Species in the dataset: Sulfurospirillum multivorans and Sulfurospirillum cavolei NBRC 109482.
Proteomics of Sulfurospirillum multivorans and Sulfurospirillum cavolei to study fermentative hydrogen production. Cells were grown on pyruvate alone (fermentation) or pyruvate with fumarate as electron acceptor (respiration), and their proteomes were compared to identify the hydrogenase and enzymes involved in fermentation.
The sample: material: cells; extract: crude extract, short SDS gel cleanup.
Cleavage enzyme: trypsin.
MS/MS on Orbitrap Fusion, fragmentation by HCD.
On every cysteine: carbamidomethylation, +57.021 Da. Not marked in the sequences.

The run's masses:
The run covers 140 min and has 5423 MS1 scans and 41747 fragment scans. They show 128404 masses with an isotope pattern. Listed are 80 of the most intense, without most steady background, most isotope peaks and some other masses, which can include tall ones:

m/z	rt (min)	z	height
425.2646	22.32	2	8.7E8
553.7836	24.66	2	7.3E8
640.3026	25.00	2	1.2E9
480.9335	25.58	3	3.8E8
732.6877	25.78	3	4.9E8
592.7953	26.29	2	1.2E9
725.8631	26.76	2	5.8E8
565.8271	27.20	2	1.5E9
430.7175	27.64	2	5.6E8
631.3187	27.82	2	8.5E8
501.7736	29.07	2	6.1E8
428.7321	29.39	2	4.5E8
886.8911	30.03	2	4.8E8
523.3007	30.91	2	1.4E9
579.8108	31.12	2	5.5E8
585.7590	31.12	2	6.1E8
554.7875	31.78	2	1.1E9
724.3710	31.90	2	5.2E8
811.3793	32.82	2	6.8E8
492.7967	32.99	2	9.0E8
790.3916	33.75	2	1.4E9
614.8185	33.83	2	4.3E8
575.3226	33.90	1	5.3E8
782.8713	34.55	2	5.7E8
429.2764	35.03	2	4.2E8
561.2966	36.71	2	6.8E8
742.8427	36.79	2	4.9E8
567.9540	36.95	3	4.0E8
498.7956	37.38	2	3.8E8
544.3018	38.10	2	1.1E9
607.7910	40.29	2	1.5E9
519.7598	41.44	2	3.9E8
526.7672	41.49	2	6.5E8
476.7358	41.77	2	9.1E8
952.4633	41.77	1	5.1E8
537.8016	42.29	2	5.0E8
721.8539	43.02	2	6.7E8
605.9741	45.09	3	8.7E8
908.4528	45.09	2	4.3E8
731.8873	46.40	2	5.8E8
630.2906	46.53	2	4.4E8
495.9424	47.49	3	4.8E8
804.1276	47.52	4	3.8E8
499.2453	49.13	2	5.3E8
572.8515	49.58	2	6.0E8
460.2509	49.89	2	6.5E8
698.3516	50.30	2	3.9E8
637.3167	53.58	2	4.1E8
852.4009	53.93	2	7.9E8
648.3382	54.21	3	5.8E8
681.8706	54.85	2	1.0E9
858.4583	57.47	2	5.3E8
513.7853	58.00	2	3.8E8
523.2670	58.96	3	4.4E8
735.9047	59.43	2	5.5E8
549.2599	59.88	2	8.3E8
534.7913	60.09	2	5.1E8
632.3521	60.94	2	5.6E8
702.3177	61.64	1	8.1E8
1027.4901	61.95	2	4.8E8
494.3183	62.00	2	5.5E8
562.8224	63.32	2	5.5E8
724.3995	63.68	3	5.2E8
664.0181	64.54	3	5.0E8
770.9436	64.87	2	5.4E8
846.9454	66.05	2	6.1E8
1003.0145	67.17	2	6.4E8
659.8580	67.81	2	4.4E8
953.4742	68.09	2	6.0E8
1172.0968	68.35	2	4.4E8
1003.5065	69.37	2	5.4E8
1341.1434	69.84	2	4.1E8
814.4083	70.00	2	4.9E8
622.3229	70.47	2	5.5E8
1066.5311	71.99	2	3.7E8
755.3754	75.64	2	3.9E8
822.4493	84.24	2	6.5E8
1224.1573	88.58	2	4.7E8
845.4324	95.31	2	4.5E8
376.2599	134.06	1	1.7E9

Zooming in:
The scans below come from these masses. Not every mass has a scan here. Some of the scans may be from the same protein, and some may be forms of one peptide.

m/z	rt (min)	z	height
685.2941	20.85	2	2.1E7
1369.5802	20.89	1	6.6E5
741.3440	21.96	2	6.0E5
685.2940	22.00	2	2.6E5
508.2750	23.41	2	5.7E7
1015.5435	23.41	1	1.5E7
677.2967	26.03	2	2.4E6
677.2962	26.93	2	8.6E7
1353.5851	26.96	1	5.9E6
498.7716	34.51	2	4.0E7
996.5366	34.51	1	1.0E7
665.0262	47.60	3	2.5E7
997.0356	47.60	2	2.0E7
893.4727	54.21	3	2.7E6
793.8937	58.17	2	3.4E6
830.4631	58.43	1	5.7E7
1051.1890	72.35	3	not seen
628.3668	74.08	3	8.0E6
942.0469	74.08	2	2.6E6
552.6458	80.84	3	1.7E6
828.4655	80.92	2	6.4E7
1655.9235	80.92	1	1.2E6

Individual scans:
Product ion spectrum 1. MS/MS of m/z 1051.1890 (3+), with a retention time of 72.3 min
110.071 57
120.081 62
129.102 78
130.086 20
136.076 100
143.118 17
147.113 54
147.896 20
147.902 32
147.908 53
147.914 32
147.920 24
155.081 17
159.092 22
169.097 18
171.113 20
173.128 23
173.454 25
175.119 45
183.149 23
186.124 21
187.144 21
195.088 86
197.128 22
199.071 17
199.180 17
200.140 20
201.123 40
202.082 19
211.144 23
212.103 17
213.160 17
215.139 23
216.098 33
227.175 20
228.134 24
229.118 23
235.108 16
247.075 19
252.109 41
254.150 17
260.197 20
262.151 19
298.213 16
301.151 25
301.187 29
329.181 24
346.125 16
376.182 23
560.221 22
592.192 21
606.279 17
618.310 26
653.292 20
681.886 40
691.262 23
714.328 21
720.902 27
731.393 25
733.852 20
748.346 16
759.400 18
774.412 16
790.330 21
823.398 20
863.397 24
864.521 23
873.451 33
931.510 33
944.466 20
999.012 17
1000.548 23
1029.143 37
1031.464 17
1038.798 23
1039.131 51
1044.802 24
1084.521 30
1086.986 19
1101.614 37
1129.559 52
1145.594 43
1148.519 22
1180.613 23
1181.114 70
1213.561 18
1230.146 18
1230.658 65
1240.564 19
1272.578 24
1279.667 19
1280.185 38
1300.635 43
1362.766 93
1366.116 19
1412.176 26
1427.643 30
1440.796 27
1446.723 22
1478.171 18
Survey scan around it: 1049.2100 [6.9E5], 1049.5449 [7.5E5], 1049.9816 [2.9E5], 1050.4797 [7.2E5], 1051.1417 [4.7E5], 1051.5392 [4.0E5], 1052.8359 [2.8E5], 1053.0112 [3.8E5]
Peptide: MDSEEVVASSDGKATTTPIEGLSLLEINDK selected as M+2 (90%)
Source protein: Periplasmic serine endoprotease (SMUL_1965, A0AA86ALV4)
What each peak is: 147.113 -> y1; 376.182 -> y3; 618.310 -> y5; 731.393 -> y6; 931.510 -> y8; 1101.614 -> y10; 1230.658 -> y11; 1440.796 -> y13; 720.902 -> y13++; 1000.548 -> y19++; 1180.613 -> y23++; 1230.146 -> y24++; 247.075 -> b2; 592.192 -> b5; 691.262 -> b6; 790.330 -> b7; 129.102 -> y1-H2O; 130.086 -> y1-NH3; 1181.114 -> y23++ M+1

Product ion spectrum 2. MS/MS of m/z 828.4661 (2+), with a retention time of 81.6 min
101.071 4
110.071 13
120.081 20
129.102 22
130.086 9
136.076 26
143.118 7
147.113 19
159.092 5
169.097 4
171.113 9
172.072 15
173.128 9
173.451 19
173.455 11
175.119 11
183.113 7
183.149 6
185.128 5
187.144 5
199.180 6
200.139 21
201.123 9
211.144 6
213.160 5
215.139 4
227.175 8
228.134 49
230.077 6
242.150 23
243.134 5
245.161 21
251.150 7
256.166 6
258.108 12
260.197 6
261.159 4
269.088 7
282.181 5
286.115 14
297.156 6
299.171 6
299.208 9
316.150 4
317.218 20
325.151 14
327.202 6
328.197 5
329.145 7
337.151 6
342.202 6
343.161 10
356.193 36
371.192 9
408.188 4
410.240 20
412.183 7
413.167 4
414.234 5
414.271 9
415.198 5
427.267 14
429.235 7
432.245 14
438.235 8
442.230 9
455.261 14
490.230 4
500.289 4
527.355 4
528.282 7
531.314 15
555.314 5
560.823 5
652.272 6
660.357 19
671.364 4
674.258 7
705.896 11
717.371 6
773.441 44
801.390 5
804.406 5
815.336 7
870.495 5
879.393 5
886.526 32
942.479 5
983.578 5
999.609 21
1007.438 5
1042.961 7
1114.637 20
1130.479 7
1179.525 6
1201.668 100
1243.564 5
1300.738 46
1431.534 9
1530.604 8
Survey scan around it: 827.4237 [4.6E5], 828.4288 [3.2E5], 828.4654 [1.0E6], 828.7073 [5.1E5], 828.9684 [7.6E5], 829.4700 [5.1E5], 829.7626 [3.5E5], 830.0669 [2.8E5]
Peptide: GGLQVSDLILEVDGIK (99%)
Source protein: Periplasmic serine endoprotease (SMUL_1965, A0AA86ALV4)
What each peak is: 147.113 -> y1; 260.197 -> y2; 317.218 -> y3; 432.245 -> y4; 531.314 -> y5; 660.357 -> y6; 773.441 -> y7; 886.526 -> y8; 999.609 -> y9; 1114.637 -> y10; 1201.668 -> y11; 1300.738 -> y12; 228.134 -> b3; 356.193 -> b4; 455.261 -> b5; 129.102 -> y1-H2O; 130.086 -> y1-NH3; 299.208 -> y3-H2O; 414.234 -> y4-H2O; 705.896 -> y13-H2O++; 438.235 -> b5-NH3; 200.139 -> a3; 328.197 -> a4; 427.267 -> a5; 143.118 -> internal-GL-CO; 171.113 -> internal-GL; 199.180 -> internal-LI-CO; 215.139 -> internal-LE-CO; 227.175 -> internal-LI; 242.150 -> internal-LQ; 243.134 -> internal-LE; 299.171 -> internal-GLQ; 316.150 -> internal-SDL; 342.202 -> internal-DLI; 429.235 -> internal-SDLI; 101.071 -> immonium Q

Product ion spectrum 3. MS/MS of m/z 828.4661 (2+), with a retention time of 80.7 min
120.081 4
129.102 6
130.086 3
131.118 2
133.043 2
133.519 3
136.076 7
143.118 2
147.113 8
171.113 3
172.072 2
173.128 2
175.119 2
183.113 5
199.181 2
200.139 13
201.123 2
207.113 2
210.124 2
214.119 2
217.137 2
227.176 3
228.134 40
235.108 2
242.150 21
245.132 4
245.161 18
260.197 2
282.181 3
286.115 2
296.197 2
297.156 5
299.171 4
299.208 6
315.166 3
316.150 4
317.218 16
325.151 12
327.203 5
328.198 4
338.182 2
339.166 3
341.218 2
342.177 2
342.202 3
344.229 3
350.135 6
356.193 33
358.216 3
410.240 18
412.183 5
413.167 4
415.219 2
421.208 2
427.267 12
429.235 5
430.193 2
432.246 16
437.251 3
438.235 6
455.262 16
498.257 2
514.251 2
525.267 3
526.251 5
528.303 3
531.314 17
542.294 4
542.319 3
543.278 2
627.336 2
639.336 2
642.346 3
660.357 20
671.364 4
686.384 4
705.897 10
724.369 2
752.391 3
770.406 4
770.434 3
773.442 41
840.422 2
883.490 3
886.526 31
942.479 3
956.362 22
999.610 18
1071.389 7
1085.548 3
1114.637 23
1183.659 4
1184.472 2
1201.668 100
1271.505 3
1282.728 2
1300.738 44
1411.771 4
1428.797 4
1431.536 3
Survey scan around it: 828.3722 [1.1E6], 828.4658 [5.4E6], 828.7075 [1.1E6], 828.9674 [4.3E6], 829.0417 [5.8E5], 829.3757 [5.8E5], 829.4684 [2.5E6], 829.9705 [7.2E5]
The same precursor as scan 2. Recurring here: scan 2's y5, y6, y7, y8, y9, y10, y11 and y12.
Peptide: GGLQVSDLILEVDGIK (99%)
Source protein: Periplasmic serine endoprotease (SMUL_1965, A0AA86ALV4)
What each peak is: 147.113 -> y1; 260.197 -> y2; 317.218 -> y3; 432.246 -> y4; 531.314 -> y5; 660.357 -> y6; 773.442 -> y7; 886.526 -> y8; 999.610 -> y9; 1114.637 -> y10; 1201.668 -> y11; 1300.738 -> y12; 1428.797 -> y13; 228.134 -> b3; 356.193 -> b4; 455.262 -> b5; 542.294 -> b6; 770.406 -> b8; 883.490 -> b9; 129.102 -> y1-H2O; 130.086 -> y1-NH3; 299.208 -> y3-H2O; 415.219 -> y4-NH3; 642.346 -> y6-H2O; 1183.659 -> y11-H2O; 1282.728 -> y12-H2O; 1411.771 -> y13-NH3; 705.897 -> y13-H2O++; 210.124 -> b3-H2O; 338.182 -> b4-H2O; 339.166 -> b4-NH3; 437.251 -> b5-H2O; 438.235 -> b5-NH3; 525.267 -> b6-NH3; 752.391 -> b8-H2O; 200.139 -> a3; 328.198 -> a4; 427.267 -> a5; 143.118 -> internal-GL-CO; 171.113 -> internal-GL; 199.181 -> internal-LI-CO; 227.176 -> internal-LI; 242.150 -> internal-LQ; 297.156 -> internal-QVS-H2O; 299.171 -> internal-GLQ; 315.166 -> internal-QVS; 316.150 -> internal-SDL; 341.218 -> internal-LQV; 342.202 -> internal-DLI; 429.235 -> internal-SDLI; 430.193 -> internal-QVSD

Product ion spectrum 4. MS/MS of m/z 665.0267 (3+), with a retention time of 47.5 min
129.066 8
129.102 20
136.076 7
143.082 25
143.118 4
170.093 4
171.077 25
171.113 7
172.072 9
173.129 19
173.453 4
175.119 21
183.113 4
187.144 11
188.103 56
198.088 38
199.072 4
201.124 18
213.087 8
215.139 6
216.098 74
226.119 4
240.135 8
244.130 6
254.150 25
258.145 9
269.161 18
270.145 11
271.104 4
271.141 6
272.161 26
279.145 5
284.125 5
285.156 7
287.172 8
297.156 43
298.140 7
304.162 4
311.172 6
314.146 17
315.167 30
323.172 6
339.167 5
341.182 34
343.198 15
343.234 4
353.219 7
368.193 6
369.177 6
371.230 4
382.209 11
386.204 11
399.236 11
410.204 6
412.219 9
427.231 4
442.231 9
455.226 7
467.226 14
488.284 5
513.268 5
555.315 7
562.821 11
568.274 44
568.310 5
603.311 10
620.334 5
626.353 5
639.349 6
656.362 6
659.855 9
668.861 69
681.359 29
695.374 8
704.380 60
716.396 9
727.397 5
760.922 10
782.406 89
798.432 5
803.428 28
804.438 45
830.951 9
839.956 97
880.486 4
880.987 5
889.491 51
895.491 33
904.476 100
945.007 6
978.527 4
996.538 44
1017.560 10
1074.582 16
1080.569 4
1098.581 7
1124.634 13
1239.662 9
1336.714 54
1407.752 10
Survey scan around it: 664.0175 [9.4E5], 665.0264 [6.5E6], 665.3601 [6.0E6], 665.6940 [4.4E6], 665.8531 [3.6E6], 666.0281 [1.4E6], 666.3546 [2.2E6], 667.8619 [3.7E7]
Peptide: NTVASIAPDKTITITYER (99%)
Source protein: Periplasmic serine endoprotease (SMUL_1965, A0AA86ALV4)
What each peak is: 175.119 -> y1; 304.162 -> y2; 467.226 -> y3; 568.274 -> y4; 681.359 -> y5; 341.182 -> y5++; 782.406 -> y6; 895.491 -> y7; 996.538 -> y8; 1124.634 -> y9; 562.821 -> y9++; 1239.662 -> y10; 620.334 -> y10++; 1336.714 -> y11; 668.861 -> y11++; 1407.752 -> y12; 704.380 -> y12++; 760.922 -> y13++; 804.438 -> y14++; 839.956 -> y15++; 889.491 -> y16++; 216.098 -> b2; 315.167 -> b3; 386.204 -> b4; 1098.581 -> b11; 978.527 -> y8-H2O; 659.855 -> y11-H2O++; 695.374 -> y12-H2O++; 830.951 -> y15-H2O++; 880.486 -> y16-H2O++; 198.088 -> b2-H2O; 199.072 -> b2-NH3; 297.156 -> b3-H2O; 298.140 -> b3-NH3; 368.193 -> b4-H2O; 369.177 -> b4-NH3; 455.226 -> b5-H2O; 568.310 -> b6-H2O; 639.349 -> b7-H2O; 1080.569 -> b11-H2O; 188.103 -> a2; 287.172 -> a3; 143.118 -> internal-VA-CO; 171.113 -> internal-VA; 173.129 -> internal-TV-CO; 183.113 -> internal-TV-H2O; 187.144 -> internal-TI-CO; 201.124 -> internal-TV; 213.087 -> internal-PD; 215.139 -> internal-TI; 240.135 -> internal-VAS-H2O; 244.130 -> internal-DK; 254.150 -> internal-TVA-H2O; 258.145 -> internal-VAS; 272.161 -> internal-TVA; 284.125 -> internal-APD; 343.198 -> internal-ASIA; 343.234 -> internal-KTI; 371.230 -> internal-VASI; 412.219 -> internal-APDK; 442.231 -> internal-PDKT; 555.315 -> internal-PDKTI; 656.362 -> internal-PDKTIT; 136.076 -> immonium Y; 880.987 -> y16-H2O++ M+1

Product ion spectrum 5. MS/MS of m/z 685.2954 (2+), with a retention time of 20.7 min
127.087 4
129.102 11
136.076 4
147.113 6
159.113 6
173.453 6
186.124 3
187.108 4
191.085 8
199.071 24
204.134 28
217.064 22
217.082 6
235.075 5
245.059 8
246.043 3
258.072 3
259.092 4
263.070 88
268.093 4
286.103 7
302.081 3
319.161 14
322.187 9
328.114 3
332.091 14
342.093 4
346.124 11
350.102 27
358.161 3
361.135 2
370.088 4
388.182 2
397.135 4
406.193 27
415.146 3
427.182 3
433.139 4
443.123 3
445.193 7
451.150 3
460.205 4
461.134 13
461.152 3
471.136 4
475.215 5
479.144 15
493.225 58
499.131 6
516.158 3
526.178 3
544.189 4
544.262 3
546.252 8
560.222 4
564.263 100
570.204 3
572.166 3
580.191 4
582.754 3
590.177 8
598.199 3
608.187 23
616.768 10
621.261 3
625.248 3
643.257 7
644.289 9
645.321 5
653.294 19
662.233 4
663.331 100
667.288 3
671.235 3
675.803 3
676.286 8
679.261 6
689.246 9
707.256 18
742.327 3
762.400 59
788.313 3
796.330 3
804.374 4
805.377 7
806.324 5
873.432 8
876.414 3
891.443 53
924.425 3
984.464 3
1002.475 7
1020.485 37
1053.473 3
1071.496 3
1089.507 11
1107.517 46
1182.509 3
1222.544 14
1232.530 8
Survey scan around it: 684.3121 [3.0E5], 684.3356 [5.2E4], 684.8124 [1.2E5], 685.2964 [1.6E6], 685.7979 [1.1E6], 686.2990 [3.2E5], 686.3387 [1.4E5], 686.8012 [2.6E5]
Peptide: M(ox)DSEEVVASSDGK (99%)
Source protein: Periplasmic serine endoprotease (SMUL_1965, A0AA86ALV4)
What each peak is: 147.113 -> y1; 204.134 -> y2; 319.161 -> y3; 406.193 -> y4; 493.225 -> y5; 564.263 -> y6; 663.331 -> y7; 762.400 -> y8; 891.443 -> y9; 1020.485 -> y10; 1107.517 -> y11; 1222.544 -> y12; 263.070 -> b2; 350.102 -> b3; 479.144 -> b4; 608.187 -> b5; 707.256 -> b6; 806.324 -> b7; 129.102 -> y1-H2O; 186.124 -> y2-H2O; 187.108 -> y2-NH3; 388.182 -> y4-H2O; 475.215 -> y5-H2O; 546.252 -> y6-H2O; 645.321 -> y7-H2O; 873.432 -> y9-H2O; 1002.475 -> y10-H2O; 1089.507 -> y11-H2O; 199.071 -> b2-CH4SO; 245.059 -> b2-H2O; 286.103 -> b3-CH4SO; 332.091 -> b3-H2O; 415.146 -> b4-CH4SO; 461.134 -> b4-H2O; 544.189 -> b5-CH4SO; 590.177 -> b5-H2O; 643.257 -> b6-CH4SO; 689.246 -> b6-H2O; 742.327 -> b7-CH4SO; 788.313 -> b7-H2O; 235.075 -> a2; 451.150 -> a4; 580.191 -> a5; 679.261 -> a6; 653.294 -> precursor-CH4SO++; 676.286 -> precursor-H2O++; 217.082 -> internal-SE; 259.092 -> internal-EE; 328.114 -> internal-SEE-H2O; 346.124 -> internal-SEE; 358.161 -> internal-EEV; 361.135 -> internal-ASSD; 445.193 -> internal-SEEV; 461.152 -> internal-DSEE

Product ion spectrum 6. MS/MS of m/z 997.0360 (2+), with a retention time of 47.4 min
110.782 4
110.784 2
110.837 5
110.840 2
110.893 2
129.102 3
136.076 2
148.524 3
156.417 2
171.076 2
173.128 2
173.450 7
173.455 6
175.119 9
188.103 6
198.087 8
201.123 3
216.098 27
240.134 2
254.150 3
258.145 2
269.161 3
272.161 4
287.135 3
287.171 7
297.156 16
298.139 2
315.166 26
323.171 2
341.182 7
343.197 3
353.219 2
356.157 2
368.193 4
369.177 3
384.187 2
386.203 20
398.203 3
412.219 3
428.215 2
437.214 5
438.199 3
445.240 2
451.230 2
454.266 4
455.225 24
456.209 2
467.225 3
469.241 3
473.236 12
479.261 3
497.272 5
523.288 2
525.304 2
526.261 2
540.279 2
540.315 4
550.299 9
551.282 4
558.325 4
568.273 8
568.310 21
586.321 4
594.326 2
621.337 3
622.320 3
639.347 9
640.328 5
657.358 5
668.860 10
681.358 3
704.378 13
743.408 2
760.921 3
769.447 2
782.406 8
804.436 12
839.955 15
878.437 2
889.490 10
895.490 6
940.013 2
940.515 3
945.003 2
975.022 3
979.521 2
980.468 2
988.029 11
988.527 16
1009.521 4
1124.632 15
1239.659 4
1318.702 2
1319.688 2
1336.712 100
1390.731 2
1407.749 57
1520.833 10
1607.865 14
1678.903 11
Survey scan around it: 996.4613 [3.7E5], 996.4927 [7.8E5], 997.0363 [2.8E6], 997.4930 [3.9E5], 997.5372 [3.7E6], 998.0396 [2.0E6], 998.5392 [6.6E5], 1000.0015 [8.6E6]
Same neutral mass as scan 4, in a different charge state and at about the same time. Shared peaks include that scan's y11, y11++, y12, y12++, y13++, y14++, y15++ and y16++.
Peptide: NTVASIAPDKTITITYER (99%)
Source protein: Periplasmic serine endoprotease (SMUL_1965, A0AA86ALV4)
What each peak is: 175.119 -> y1; 467.225 -> y3; 568.273 -> y4; 681.358 -> y5; 782.406 -> y6; 895.490 -> y7; 1124.632 -> y9; 1239.659 -> y10; 1336.712 -> y11; 668.860 -> y11++; 1407.749 -> y12; 704.378 -> y12++; 1520.833 -> y13; 760.921 -> y13++; 1607.865 -> y14; 804.436 -> y14++; 1678.903 -> y15; 839.955 -> y15++; 889.490 -> y16++; 940.013 -> y17++; 216.098 -> b2; 315.166 -> b3; 386.203 -> b4; 473.236 -> b5; 586.321 -> b6; 657.358 -> b7; 287.135 -> y2-NH3; 1318.702 -> y11-H2O; 1319.688 -> y11-NH3; 1390.731 -> y12-NH3; 198.087 -> b2-H2O; 297.156 -> b3-H2O; 298.139 -> b3-NH3; 368.193 -> b4-H2O; 369.177 -> b4-NH3; 455.225 -> b5-H2O; 456.209 -> b5-NH3; 568.310 -> b6-H2O; 639.347 -> b7-H2O; 640.328 -> b7-NH3; 979.521 -> b10-H2O; 188.103 -> a2; 287.171 -> a3; 445.240 -> a5; 558.325 -> a6; 988.029 -> precursor-H2O++; 988.527 -> precursor-NH3++; 173.128 -> internal-TV-CO; 201.123 -> internal-TV; 240.134 -> internal-VAS-H2O; 254.150 -> internal-TVA-H2O; 258.145 -> internal-VAS; 272.161 -> internal-TVA; 341.182 -> internal-PDK; 343.197 -> internal-ASIA; 412.219 -> internal-APDK; 136.076 -> immonium Y; 940.515 -> y17++ M+1

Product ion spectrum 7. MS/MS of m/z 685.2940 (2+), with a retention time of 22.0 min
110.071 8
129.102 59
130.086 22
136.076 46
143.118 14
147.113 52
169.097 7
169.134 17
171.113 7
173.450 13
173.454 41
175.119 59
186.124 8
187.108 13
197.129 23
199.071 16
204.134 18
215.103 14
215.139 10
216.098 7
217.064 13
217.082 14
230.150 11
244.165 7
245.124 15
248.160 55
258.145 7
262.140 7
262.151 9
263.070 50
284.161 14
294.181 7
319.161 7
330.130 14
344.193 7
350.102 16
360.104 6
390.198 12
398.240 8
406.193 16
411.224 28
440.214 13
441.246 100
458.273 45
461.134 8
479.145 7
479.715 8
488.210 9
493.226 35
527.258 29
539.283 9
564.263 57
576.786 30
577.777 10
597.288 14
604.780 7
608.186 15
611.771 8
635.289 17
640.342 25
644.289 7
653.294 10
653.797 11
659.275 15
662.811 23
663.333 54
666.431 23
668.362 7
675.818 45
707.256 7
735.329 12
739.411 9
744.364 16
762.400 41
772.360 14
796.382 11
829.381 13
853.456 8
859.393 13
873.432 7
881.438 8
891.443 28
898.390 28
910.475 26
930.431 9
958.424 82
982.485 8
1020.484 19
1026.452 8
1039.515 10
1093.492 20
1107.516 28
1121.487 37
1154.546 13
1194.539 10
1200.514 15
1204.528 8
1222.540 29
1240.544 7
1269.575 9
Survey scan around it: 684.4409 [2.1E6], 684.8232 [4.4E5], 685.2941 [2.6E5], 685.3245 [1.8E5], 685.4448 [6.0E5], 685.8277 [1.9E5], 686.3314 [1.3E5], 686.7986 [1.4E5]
The same precursor as scan 5. Recurring here: scan 5's y5, y6, y7, y8, y9, y10, y11 and y12.
Peptide: M(ox)DSEEVVASSDGK (99%)
Source protein: Periplasmic serine endoprotease (SMUL_1965, A0AA86ALV4)
What each peak is: 147.113 -> y1; 204.134 -> y2; 319.161 -> y3; 406.193 -> y4; 493.226 -> y5; 564.263 -> y6; 663.333 -> y7; 762.400 -> y8; 891.443 -> y9; 1020.484 -> y10; 1107.516 -> y11; 1222.540 -> y12; 611.771 -> y12++; 263.070 -> b2; 350.102 -> b3; 479.145 -> b4; 608.186 -> b5; 707.256 -> b6; 129.102 -> y1-H2O; 130.086 -> y1-NH3; 186.124 -> y2-H2O; 187.108 -> y2-NH3; 873.432 -> y9-H2O; 1204.528 -> y12-H2O; 199.071 -> b2-CH4SO; 461.134 -> b4-H2O; 653.294 -> precursor-CH4SO++; 258.145 -> internal-VAS; 653.797 -> precursor-CH4SO++ M+1

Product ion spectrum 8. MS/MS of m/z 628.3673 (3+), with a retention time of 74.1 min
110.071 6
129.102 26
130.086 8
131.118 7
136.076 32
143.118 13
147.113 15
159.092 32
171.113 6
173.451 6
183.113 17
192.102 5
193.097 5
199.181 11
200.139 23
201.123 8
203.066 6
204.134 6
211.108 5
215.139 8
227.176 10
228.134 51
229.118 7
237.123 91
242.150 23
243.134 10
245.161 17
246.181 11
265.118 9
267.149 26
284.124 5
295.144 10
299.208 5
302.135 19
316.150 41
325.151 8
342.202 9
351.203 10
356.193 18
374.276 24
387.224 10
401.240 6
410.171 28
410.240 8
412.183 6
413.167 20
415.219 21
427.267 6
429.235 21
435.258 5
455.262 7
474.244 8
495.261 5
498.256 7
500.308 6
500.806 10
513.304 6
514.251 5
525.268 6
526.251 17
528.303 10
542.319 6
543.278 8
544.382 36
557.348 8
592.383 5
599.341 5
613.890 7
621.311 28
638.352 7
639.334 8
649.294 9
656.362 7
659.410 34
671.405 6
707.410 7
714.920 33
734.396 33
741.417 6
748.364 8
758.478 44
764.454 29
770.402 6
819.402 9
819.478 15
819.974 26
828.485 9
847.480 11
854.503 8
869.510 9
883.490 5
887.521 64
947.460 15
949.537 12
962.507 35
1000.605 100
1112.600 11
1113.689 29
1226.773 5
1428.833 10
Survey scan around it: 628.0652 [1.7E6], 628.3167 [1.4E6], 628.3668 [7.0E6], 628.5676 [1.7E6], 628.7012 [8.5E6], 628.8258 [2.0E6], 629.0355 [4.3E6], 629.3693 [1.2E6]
Relative to scan 2, this peptide measures about 227.16 Da heavier. Recurring here: scan 2's b3, b4, b5 and y1. Shifted by that mass: scan 2's y3 to 544.382 (y5 here), y4 to 659.410 (y6 here), y5 to 758.478 (y7 here), y6 to 887.521 (y8 here), y7 to 1000.605 (y9 here).
Peptide: GGLQVSDLILEVDGIKVK (99%)
Source protein: Periplasmic serine endoprotease (SMUL_1965, A0AA86ALV4)
What each peak is: 147.113 -> y1; 246.181 -> y2; 374.276 -> y3; 544.382 -> y5; 659.410 -> y6; 758.478 -> y7; 887.521 -> y8; 1000.605 -> y9; 500.806 -> y9++; 1113.689 -> y10; 557.348 -> y10++; 1226.773 -> y11; 613.890 -> y11++; 671.405 -> y12++; 1428.833 -> y13; 714.920 -> y13++; 764.454 -> y14++; 828.485 -> y15++; 228.134 -> b3; 356.193 -> b4; 455.262 -> b5; 770.402 -> b8; 883.490 -> b9; 129.102 -> y1-H2O; 130.086 -> y1-NH3; 869.510 -> y8-H2O; 435.258 -> y8-H2O++; 819.478 -> y15-H2O++; 819.974 -> y15-NH3++; 525.268 -> b6-NH3; 200.139 -> a3; 427.267 -> a5; 143.118 -> internal-GL-CO; 171.113 -> internal-GL; 199.181 -> internal-LI-CO; 201.123 -> internal-DL-CO; 203.066 -> internal-SD; 215.139 -> internal-LE-CO; 227.176 -> internal-LI; 229.118 -> internal-DL; 242.150 -> internal-LQ; 243.134 -> internal-LE; 284.124 -> internal-VSD-H2O; 299.208 -> internal-GIK; 302.135 -> internal-VSD; 316.150 -> internal-SDL; 342.202 -> internal-DLI; 415.219 -> internal-VSDL; 429.235 -> internal-SDLI
Looks chimeric with: TYPLHGDEVAQWYEIDKIFGK, 4+, precursor 628.07. Ions: 204.134 -> y2; 265.118 -> b2; 351.203 -> y3; 592.383 -> y5; 707.410 -> y6; 949.537 -> y8; 1112.600 -> y9

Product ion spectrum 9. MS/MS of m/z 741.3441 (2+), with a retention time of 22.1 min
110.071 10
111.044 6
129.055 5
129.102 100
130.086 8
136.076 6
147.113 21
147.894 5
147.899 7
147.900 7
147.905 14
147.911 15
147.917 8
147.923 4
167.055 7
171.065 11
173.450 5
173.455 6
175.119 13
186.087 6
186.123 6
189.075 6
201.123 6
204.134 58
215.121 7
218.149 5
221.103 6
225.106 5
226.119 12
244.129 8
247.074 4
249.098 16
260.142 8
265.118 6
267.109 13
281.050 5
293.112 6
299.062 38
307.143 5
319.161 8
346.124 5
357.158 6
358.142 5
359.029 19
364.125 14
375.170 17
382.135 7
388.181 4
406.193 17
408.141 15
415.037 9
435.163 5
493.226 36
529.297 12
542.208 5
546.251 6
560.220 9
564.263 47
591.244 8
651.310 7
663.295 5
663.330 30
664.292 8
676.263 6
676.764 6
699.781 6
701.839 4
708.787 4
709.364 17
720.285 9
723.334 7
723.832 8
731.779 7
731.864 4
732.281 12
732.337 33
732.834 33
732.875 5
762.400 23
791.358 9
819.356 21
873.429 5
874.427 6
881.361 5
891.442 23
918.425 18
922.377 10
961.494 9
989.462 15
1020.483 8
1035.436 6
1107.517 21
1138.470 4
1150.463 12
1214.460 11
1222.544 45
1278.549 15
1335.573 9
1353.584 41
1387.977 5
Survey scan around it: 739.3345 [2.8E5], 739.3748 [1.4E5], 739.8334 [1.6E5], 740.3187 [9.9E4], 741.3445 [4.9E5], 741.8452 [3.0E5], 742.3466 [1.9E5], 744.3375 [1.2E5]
Compared with scan 5, the neutral mass is about 112.10 Da heavier. Shared peaks include that scan's y5, y6, y7, y8, y9, y10, y11 and y12. Moved by the same mass: that scan's b2 to 375.170 (b3 here), b4 to 591.244 (b5 here), b5 to 720.285 (b6 here), b6 to 819.356 (b7 here), b7 to 918.425 (b8 here).
Peptide: KMDSEEVVASSDGK (99%)
Source protein: Periplasmic serine endoprotease (SMUL_1965, A0AA86ALV4)
What each peak is: 147.113 -> y1; 204.134 -> y2; 319.161 -> y3; 406.193 -> y4; 493.226 -> y5; 564.263 -> y6; 663.330 -> y7; 762.400 -> y8; 891.442 -> y9; 1020.483 -> y10; 1107.517 -> y11; 1222.544 -> y12; 1353.584 -> y13; 260.142 -> b2; 375.170 -> b3; 591.244 -> b5; 720.285 -> b6; 819.356 -> b7; 918.425 -> b8; 989.462 -> b9; 1278.549 -> b12; 1335.573 -> b13; 129.102 -> y1-H2O; 130.086 -> y1-NH3; 186.123 -> y2-H2O; 388.181 -> y4-H2O; 546.251 -> y6-H2O; 873.429 -> y9-H2O; 357.158 -> b3-H2O; 358.142 -> b3-NH3; 791.358 -> a7; 732.337 -> precursor-H2O++; 732.834 -> precursor-NH3++; 247.074 -> internal-MD; 346.124 -> internal-SEE

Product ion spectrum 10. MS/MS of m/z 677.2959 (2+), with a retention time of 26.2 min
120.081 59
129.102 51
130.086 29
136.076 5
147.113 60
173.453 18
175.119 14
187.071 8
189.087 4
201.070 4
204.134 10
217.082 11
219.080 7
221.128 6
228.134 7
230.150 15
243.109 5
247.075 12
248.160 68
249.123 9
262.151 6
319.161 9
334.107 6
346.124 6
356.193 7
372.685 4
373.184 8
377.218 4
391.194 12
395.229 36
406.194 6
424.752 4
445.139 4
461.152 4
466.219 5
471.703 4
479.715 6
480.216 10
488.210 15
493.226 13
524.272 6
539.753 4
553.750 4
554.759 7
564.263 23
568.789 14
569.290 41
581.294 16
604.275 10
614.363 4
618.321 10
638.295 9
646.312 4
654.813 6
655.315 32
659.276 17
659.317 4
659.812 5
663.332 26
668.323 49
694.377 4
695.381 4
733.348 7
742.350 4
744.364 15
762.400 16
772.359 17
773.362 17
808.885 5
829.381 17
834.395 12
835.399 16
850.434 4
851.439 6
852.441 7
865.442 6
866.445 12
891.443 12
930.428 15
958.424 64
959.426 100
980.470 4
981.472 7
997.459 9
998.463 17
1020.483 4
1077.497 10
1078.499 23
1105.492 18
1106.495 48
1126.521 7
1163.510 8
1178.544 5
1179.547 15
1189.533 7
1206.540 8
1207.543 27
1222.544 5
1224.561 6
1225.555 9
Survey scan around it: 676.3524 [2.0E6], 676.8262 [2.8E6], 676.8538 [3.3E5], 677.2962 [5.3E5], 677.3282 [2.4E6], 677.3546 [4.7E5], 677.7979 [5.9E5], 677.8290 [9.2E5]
Against scan 7, this peptide measures about 16.00 Da lighter. The peaks in common include scan 7's y4, y5, y6, y7, y8, y9, y10 and y12. Shifted by that mass: scan 7's b2 to 247.075, b3 to 334.107.
Peptide: MDSEEVVASSDGK (99%)
Source protein: Periplasmic serine endoprotease (SMUL_1965, A0AA86ALV4)
What each peak is: 147.113 -> y1; 204.134 -> y2; 319.161 -> y3; 406.194 -> y4; 493.226 -> y5; 564.263 -> y6; 663.332 -> y7; 762.400 -> y8; 891.443 -> y9; 1020.483 -> y10; 1222.544 -> y12; 247.075 -> b2; 334.107 -> b3; 129.102 -> y1-H2O; 130.086 -> y1-NH3; 445.139 -> b4-H2O; 219.080 -> a2
Looks chimeric with: TDRDGNIGEFTK, 2+, precursor 676.83. Ions: 217.082 -> b2; 248.160 -> y2; 373.184 -> b3; 395.229 -> y3; 488.210 -> b4; 524.272 -> y4; 581.294 -> y5; 659.276 -> b6; 694.377 -> y6; 772.359 -> b7; 829.381 -> b8; 865.442 -> y8; 958.424 -> b9; 980.470 -> y9; 1105.492 -> b10; 1206.540 -> b11

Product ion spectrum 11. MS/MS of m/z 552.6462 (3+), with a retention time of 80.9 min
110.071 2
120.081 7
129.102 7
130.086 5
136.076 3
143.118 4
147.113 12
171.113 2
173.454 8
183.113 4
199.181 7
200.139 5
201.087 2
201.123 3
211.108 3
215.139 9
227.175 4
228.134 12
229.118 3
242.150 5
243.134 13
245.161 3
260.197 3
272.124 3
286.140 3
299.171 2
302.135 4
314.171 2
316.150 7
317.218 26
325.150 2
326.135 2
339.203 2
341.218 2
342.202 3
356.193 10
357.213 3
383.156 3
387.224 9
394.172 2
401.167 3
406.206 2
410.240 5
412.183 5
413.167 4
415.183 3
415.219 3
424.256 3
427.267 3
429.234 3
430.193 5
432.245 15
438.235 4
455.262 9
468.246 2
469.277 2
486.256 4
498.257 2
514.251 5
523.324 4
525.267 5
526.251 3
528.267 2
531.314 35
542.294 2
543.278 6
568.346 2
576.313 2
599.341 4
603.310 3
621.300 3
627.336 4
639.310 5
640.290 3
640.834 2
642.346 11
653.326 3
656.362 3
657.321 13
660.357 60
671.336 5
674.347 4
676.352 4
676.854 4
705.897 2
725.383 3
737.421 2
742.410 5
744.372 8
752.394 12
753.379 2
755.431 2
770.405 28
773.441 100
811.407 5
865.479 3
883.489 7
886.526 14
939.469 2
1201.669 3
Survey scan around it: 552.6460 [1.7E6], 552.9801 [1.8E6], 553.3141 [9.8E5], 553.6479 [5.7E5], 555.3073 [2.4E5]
Same neutral mass as scan 2, in a different charge state. Shared peaks include that scan's y2, y3, y4, y5, y6, y7, y8 and y11.
Peptide: GGLQVSDLILEVDGIK (99%)
Source protein: Periplasmic serine endoprotease (SMUL_1965, A0AA86ALV4)
What each peak is: 147.113 -> y1; 260.197 -> y2; 317.218 -> y3; 432.245 -> y4; 531.314 -> y5; 660.357 -> y6; 773.441 -> y7; 387.224 -> y7++; 886.526 -> y8; 1201.669 -> y11; 228.134 -> b3; 356.193 -> b4; 455.262 -> b5; 542.294 -> b6; 657.321 -> b7; 770.405 -> b8; 883.489 -> b9; 129.102 -> y1-H2O; 130.086 -> y1-NH3; 415.219 -> y4-NH3; 642.346 -> y6-H2O; 755.431 -> y7-H2O; 705.897 -> y13-H2O++; 438.235 -> b5-NH3; 525.267 -> b6-NH3; 639.310 -> b7-H2O; 640.290 -> b7-NH3; 752.394 -> b8-H2O; 753.379 -> b8-NH3; 865.479 -> b9-H2O; 200.139 -> a3; 427.267 -> a5; 742.410 -> a8; 143.118 -> internal-GL-CO; 171.113 -> internal-GL; 199.181 -> internal-LI-CO; 201.123 -> internal-DL-CO; 215.139 -> internal-LE-CO; 227.175 -> internal-LI; 229.118 -> internal-DL; 242.150 -> internal-LQ; 243.134 -> internal-LE; 272.124 -> internal-VDG; 286.140 -> internal-DGI; 299.171 -> internal-GLQ; 302.135 -> internal-VSD; 316.150 -> internal-SDL; 341.218 -> internal-LQV; 342.202 -> internal-DLI; 401.167 -> internal-EVDG; 429.234 -> internal-SDLI; 430.193 -> internal-QVSD

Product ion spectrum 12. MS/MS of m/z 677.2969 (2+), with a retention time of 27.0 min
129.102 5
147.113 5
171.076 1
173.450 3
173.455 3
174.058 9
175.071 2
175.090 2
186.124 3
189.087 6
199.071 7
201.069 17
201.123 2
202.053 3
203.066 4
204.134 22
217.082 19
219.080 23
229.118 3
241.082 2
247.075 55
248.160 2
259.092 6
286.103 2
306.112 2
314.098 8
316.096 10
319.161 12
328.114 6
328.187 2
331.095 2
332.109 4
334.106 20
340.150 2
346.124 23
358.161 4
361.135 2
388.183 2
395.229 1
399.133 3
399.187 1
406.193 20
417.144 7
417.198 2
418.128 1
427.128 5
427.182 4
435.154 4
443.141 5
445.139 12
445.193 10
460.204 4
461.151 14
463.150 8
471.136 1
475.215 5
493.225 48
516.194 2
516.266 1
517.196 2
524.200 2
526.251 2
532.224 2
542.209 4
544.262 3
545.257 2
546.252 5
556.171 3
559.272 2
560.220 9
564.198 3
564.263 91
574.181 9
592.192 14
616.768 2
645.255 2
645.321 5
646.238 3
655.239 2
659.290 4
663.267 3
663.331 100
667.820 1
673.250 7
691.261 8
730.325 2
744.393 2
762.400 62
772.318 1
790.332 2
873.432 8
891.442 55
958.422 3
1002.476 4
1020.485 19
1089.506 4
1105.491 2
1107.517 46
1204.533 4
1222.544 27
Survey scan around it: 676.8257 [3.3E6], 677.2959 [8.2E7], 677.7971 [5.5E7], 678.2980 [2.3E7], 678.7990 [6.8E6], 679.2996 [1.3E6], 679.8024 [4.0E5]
The same precursor as scan 10. Recurring here: scan 10's y4, y5, y6, y7, y8, y9, y10 and y12.
Peptide: MDSEEVVASSDGK (99%)
Source protein: Periplasmic serine endoprotease (SMUL_1965, A0AA86ALV4)
What each peak is: 147.113 -> y1; 204.134 -> y2; 319.161 -> y3; 406.193 -> y4; 493.225 -> y5; 564.263 -> y6; 663.331 -> y7; 762.400 -> y8; 891.442 -> y9; 1020.485 -> y10; 1107.517 -> y11; 1222.544 -> y12; 247.075 -> b2; 334.106 -> b3; 463.150 -> b4; 592.192 -> b5; 691.261 -> b6; 790.332 -> b7; 129.102 -> y1-H2O; 186.124 -> y2-H2O; 388.183 -> y4-H2O; 475.215 -> y5-H2O; 546.252 -> y6-H2O; 645.321 -> y7-H2O; 744.393 -> y8-H2O; 873.432 -> y9-H2O; 1002.476 -> y10-H2O; 1089.506 -> y11-H2O; 545.257 -> y11-H2O++; 1204.533 -> y12-H2O; 316.096 -> b3-H2O; 445.139 -> b4-H2O; 574.181 -> b5-H2O; 673.250 -> b6-H2O; 772.318 -> b7-H2O; 219.080 -> a2; 306.112 -> a3; 435.154 -> a4; 564.198 -> a5; 663.267 -> a6; 175.071 -> internal-SS; 189.087 -> internal-SE-CO; 199.071 -> internal-SE-H2O; 201.123 -> internal-EV-CO; 203.066 -> internal-DS; 217.082 -> internal-SE; 229.118 -> internal-EV; 241.082 -> internal-EE-H2O; 259.092 -> internal-EE; 314.098 -> internal-DSE-H2O; 328.114 -> internal-SEE-H2O; 328.187 -> internal-EVV; 332.109 -> internal-DSE; 340.150 -> internal-EEV-H2O; 346.124 -> internal-SEE; 358.161 -> internal-EEV; 361.135 -> internal-ASSD; 445.193 -> internal-SEEV; 461.151 -> internal-DSEE

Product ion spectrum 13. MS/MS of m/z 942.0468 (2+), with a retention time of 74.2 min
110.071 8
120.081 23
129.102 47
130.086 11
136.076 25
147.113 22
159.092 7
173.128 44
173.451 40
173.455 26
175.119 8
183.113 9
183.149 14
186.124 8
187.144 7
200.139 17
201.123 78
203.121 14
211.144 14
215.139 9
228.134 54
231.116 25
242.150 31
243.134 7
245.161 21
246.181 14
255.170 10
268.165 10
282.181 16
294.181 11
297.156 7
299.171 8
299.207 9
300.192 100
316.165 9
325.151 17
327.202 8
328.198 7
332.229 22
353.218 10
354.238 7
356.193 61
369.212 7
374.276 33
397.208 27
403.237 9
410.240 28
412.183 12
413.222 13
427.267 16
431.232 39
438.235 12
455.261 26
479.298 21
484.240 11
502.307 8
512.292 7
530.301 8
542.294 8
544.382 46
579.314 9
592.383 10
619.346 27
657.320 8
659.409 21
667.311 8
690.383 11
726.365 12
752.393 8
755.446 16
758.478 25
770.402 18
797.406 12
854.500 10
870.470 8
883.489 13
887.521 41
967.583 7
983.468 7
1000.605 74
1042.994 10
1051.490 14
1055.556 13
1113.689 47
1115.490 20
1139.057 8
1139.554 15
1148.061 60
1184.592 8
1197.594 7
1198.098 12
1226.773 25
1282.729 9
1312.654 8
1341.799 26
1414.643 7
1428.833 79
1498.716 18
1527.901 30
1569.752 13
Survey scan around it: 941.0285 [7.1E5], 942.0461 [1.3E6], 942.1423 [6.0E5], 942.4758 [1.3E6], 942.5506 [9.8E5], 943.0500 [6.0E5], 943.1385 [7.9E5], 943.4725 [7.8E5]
The same neutral mass as scan 8, in a different charge state and at about the same time. Recurring here: that scan's y5, y6, y7, y8, y9, y10, y11 and y13.
Peptide: GGLQVSDLILEVDGIKVK (99%)
Source protein: Periplasmic serine endoprotease (SMUL_1965, A0AA86ALV4)
What each peak is: 147.113 -> y1; 246.181 -> y2; 374.276 -> y3; 544.382 -> y5; 659.409 -> y6; 758.478 -> y7; 887.521 -> y8; 1000.605 -> y9; 1113.689 -> y10; 1226.773 -> y11; 1341.799 -> y12; 1428.833 -> y13; 1527.901 -> y14; 228.134 -> b3; 356.193 -> b4; 455.261 -> b5; 542.294 -> b6; 657.320 -> b7; 770.402 -> b8; 883.489 -> b9; 129.102 -> y1-H2O; 130.086 -> y1-NH3; 755.446 -> y14-H2O++; 438.235 -> b5-NH3; 752.393 -> b8-H2O; 200.139 -> a3; 328.198 -> a4; 427.267 -> a5; 299.171 -> internal-GLQ; 299.207 -> internal-GIK

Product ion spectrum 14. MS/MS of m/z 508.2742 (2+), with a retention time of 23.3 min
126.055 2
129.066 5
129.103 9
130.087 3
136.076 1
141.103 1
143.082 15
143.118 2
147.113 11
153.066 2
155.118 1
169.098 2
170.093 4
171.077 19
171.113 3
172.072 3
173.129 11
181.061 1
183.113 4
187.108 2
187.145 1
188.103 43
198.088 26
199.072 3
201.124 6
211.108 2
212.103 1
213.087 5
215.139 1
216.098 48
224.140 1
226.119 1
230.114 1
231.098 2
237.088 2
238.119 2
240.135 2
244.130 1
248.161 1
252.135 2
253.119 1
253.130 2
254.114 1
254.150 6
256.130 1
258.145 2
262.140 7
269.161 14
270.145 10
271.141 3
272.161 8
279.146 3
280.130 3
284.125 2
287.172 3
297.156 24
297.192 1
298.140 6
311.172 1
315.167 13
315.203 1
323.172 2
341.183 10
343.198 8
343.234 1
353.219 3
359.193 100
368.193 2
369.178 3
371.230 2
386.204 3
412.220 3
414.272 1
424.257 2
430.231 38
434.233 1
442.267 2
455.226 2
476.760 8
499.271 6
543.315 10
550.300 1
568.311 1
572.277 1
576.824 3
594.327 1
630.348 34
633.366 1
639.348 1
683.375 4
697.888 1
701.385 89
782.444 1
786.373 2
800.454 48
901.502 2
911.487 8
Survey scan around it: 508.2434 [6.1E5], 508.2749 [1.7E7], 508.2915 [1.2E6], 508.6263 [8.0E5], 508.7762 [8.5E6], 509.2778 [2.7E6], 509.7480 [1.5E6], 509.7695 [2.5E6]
Relative to scan 6, this peptide measures about 977.52 Da lighter. Shared peaks include that scan's b2, b3 and b4. Shifted by that mass: that scan's y9 to 147.113 (y1 here), y10 to 262.140 (y2 here), y11 to 359.193 (y3 here), y12 to 430.231 (y4 here), y13 to 543.315 (y5 here).
Peptide: NTVASIAPDK (99%)
Source protein: Periplasmic serine endoprotease (SMUL_1965, A0AA86ALV4)
What each peak is: 147.113 -> y1; 262.140 -> y2; 359.193 -> y3; 430.231 -> y4; 543.315 -> y5; 272.161 -> y5++; 630.348 -> y6; 701.385 -> y7; 800.454 -> y8; 901.502 -> y9; 216.098 -> b2; 315.167 -> b3; 386.204 -> b4; 129.103 -> y1-H2O; 130.087 -> y1-NH3; 244.130 -> y2-H2O; 341.183 -> y3-H2O; 412.220 -> y4-H2O; 683.375 -> y7-H2O; 782.444 -> y8-H2O; 198.088 -> b2-H2O; 199.072 -> b2-NH3; 297.156 -> b3-H2O; 298.140 -> b3-NH3; 368.193 -> b4-H2O; 369.178 -> b4-NH3; 455.226 -> b5-H2O; 568.311 -> b6-H2O; 639.348 -> b7-H2O; 188.103 -> a2; 287.172 -> a3; 499.271 -> precursor-H2O++; 141.103 -> internal-AP-CO; 143.118 -> internal-VA-CO; 169.098 -> internal-AP; 171.113 -> internal-VA; 173.129 -> internal-TV-CO; 183.113 -> internal-TV-H2O; 201.124 -> internal-TV; 213.087 -> internal-PD; 240.135 -> internal-VAS-H2O; 258.145 -> internal-VAS; 284.125 -> internal-APD; 343.198 -> internal-ASIA; 371.230 -> internal-VASI

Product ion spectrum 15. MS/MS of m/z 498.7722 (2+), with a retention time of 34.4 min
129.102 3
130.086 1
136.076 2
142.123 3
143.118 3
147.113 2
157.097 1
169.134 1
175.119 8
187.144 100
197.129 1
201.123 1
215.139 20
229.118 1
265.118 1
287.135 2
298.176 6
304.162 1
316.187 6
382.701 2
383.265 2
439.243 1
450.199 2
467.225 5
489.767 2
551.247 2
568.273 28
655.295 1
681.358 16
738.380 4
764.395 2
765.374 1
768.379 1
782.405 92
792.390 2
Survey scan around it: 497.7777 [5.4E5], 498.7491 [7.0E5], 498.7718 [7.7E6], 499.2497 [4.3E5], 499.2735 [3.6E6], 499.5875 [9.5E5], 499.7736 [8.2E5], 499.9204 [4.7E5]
Compared with scan 6, this peptide measures about 996.53 Da lighter. Shared peaks include scan 6's y1, y3, y4, y5 and y6.
Peptide: TITITYER (99%)
Source protein: Periplasmic serine endoprotease (SMUL_1965, A0AA86ALV4)
What each peak is: 175.119 -> y1; 304.162 -> y2; 467.225 -> y3; 568.273 -> y4; 681.358 -> y5; 782.405 -> y6; 215.139 -> b2; 316.187 -> b3; 287.135 -> y2-NH3; 450.199 -> y3-NH3; 551.247 -> y4-NH3; 764.395 -> y6-H2O; 765.374 -> y6-NH3; 382.701 -> y6-H2O++; 439.243 -> y7-H2O++; 197.129 -> b2-H2O; 298.176 -> b3-H2O; 187.144 -> a2; 489.767 -> precursor-H2O++; 265.118 -> internal-TY; 136.076 -> immonium Y

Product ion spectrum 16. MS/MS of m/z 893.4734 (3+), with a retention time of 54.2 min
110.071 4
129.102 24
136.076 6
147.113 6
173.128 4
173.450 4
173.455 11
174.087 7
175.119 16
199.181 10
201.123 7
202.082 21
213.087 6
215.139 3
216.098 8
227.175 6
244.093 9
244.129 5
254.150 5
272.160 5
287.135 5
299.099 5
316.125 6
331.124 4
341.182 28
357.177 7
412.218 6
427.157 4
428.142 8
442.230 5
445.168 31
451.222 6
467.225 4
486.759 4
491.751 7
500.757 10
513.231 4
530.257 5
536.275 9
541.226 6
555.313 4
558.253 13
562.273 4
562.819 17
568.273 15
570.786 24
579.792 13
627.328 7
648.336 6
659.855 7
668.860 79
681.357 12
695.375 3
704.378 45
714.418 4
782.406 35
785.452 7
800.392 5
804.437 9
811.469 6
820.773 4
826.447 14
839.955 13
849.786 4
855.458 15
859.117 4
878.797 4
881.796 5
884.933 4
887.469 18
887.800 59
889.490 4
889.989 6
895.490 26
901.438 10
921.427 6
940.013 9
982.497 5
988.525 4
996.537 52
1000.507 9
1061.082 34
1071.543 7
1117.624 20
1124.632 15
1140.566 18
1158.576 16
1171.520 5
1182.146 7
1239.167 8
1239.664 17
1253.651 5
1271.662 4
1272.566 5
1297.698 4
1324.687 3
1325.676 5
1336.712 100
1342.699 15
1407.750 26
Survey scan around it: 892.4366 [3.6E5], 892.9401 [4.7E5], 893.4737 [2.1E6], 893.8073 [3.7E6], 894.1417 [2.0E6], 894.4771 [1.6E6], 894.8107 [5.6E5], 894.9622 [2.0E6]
Against scan 4, this peptide measures about 685.34 Da heavier. Recurring here: that scan's y10, y11, y11++, y12, y12++, y14++, y15++ and y16++. Shifted by that mass: scan 4's b2 to 901.438 (b8 here), b3 to 1000.507 (b9 here), b4 to 1071.543 (b10 here).
Peptide: NSNELKNTVASIAPDKTITITYER (99%)
Source protein: Periplasmic serine endoprotease (SMUL_1965, A0AA86ALV4)
What each peak is: 175.119 -> y1; 467.225 -> y3; 568.273 -> y4; 681.357 -> y5; 341.182 -> y5++; 782.406 -> y6; 895.490 -> y7; 996.537 -> y8; 1124.632 -> y9; 562.819 -> y9++; 1239.664 -> y10; 1336.712 -> y11; 668.860 -> y11++; 1407.750 -> y12; 704.378 -> y12++; 804.437 -> y14++; 839.955 -> y15++; 889.490 -> y16++; 940.013 -> y17++; 1061.082 -> y19++; 1117.624 -> y20++; 1182.146 -> y21++; 1239.167 -> y22++; 826.447 -> y22+++; 855.458 -> y23+++; 202.082 -> b2; 316.125 -> b3; 445.168 -> b4; 558.253 -> b5; 800.392 -> b7; 901.438 -> b8; 451.222 -> b8++; 1000.507 -> b9; 500.757 -> b9++; 1071.543 -> b10; 536.275 -> b10++; 1158.576 -> b11; 579.792 -> b11++; 1271.662 -> b12; 1342.699 -> b13; 287.135 -> y2-NH3; 659.855 -> y11-H2O++; 695.375 -> y12-H2O++; 988.525 -> y18-NH3++; 299.099 -> b3-NH3; 427.157 -> b4-H2O; 428.142 -> b4-NH3; 541.226 -> b5-NH3; 982.497 -> b9-H2O; 491.751 -> b9-H2O++; 1140.566 -> b11-H2O; 570.786 -> b11-H2O++; 1253.651 -> b12-H2O; 627.328 -> b12-H2O++; 1324.687 -> b13-H2O; 1325.676 -> b13-NH3; 174.087 -> a2; 530.257 -> a5; 887.469 -> precursor-H2O+++; 887.800 -> precursor-NH3+++; 173.128 -> internal-TV-CO; 201.123 -> internal-TV; 213.087 -> internal-PD; 215.139 -> internal-TI; 216.098 -> internal-NT; 244.093 -> internal-NE; 244.129 -> internal-DK; 254.150 -> internal-TVA-H2O; 272.160 -> internal-TVA; 331.124 -> internal-SNE; 357.177 -> internal-NEL; 412.218 -> internal-APDK; 442.230 -> internal-PDKT; 555.313 -> internal-PDKTI; 136.076 -> immonium Y; 889.989 -> y16++ M+1

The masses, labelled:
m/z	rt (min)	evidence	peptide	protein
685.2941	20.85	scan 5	M(ox)DSEEVVASSDGK	Periplasmic serine endoprotease (A0AA86ALV4)
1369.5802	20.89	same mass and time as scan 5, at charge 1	M(ox)DSEEVVASSDGK	Periplasmic serine endoprotease (A0AA86ALV4)
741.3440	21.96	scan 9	KMDSEEVVASSDGK	Periplasmic serine endoprotease (A0AA86ALV4)
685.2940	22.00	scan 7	M(ox)DSEEVVASSDGK	Periplasmic serine endoprotease (A0AA86ALV4)
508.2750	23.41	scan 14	NTVASIAPDK	Periplasmic serine endoprotease (A0AA86ALV4)
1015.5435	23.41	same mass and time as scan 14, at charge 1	NTVASIAPDK	Periplasmic serine endoprotease (A0AA86ALV4)
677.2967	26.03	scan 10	MDSEEVVASSDGK	Periplasmic serine endoprotease (A0AA86ALV4)
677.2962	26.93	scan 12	MDSEEVVASSDGK	Periplasmic serine endoprotease (A0AA86ALV4)
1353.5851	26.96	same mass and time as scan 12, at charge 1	MDSEEVVASSDGK	Periplasmic serine endoprotease (A0AA86ALV4)
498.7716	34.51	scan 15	TITITYER	Periplasmic serine endoprotease (A0AA86ALV4)
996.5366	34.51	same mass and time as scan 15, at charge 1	TITITYER	Periplasmic serine endoprotease (A0AA86ALV4)
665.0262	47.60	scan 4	NTVASIAPDKTITITYER	Periplasmic serine endoprotease (A0AA86ALV4)
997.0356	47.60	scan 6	NTVASIAPDKTITITYER	Periplasmic serine endoprotease (A0AA86ALV4)
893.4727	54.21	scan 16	NSNELKNTVASIAPDKTITITYER	Periplasmic serine endoprotease (A0AA86ALV4)
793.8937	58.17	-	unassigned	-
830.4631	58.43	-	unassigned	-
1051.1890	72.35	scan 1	MDSEEVVASSDGKATTTPIEGLSLLEINDK selected as M+2	Periplasmic serine endoprotease (A0AA86ALV4)
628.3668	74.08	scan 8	GGLQVSDLILEVDGIKVK	Periplasmic serine endoprotease (A0AA86ALV4)
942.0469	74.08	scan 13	GGLQVSDLILEVDGIKVK	Periplasmic serine endoprotease (A0AA86ALV4)
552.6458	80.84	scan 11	GGLQVSDLILEVDGIK	Periplasmic serine endoprotease (A0AA86ALV4)
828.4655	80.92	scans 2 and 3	GGLQVSDLILEVDGIK	Periplasmic serine endoprotease (A0AA86ALV4)
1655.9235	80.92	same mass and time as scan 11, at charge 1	GGLQVSDLILEVDGIK	Periplasmic serine endoprotease (A0AA86ALV4)

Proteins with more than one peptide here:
- Scans 1, 2, 3, 4, 5, 6, 7, 8, 9, 10, 11, 12, 13, 14, 15 and 16: 9 peptides of Periplasmic serine endoprotease (SMUL_1965, A0AA86ALV4). These scans cover residues 311-352 and 365-395 of its 473 residues.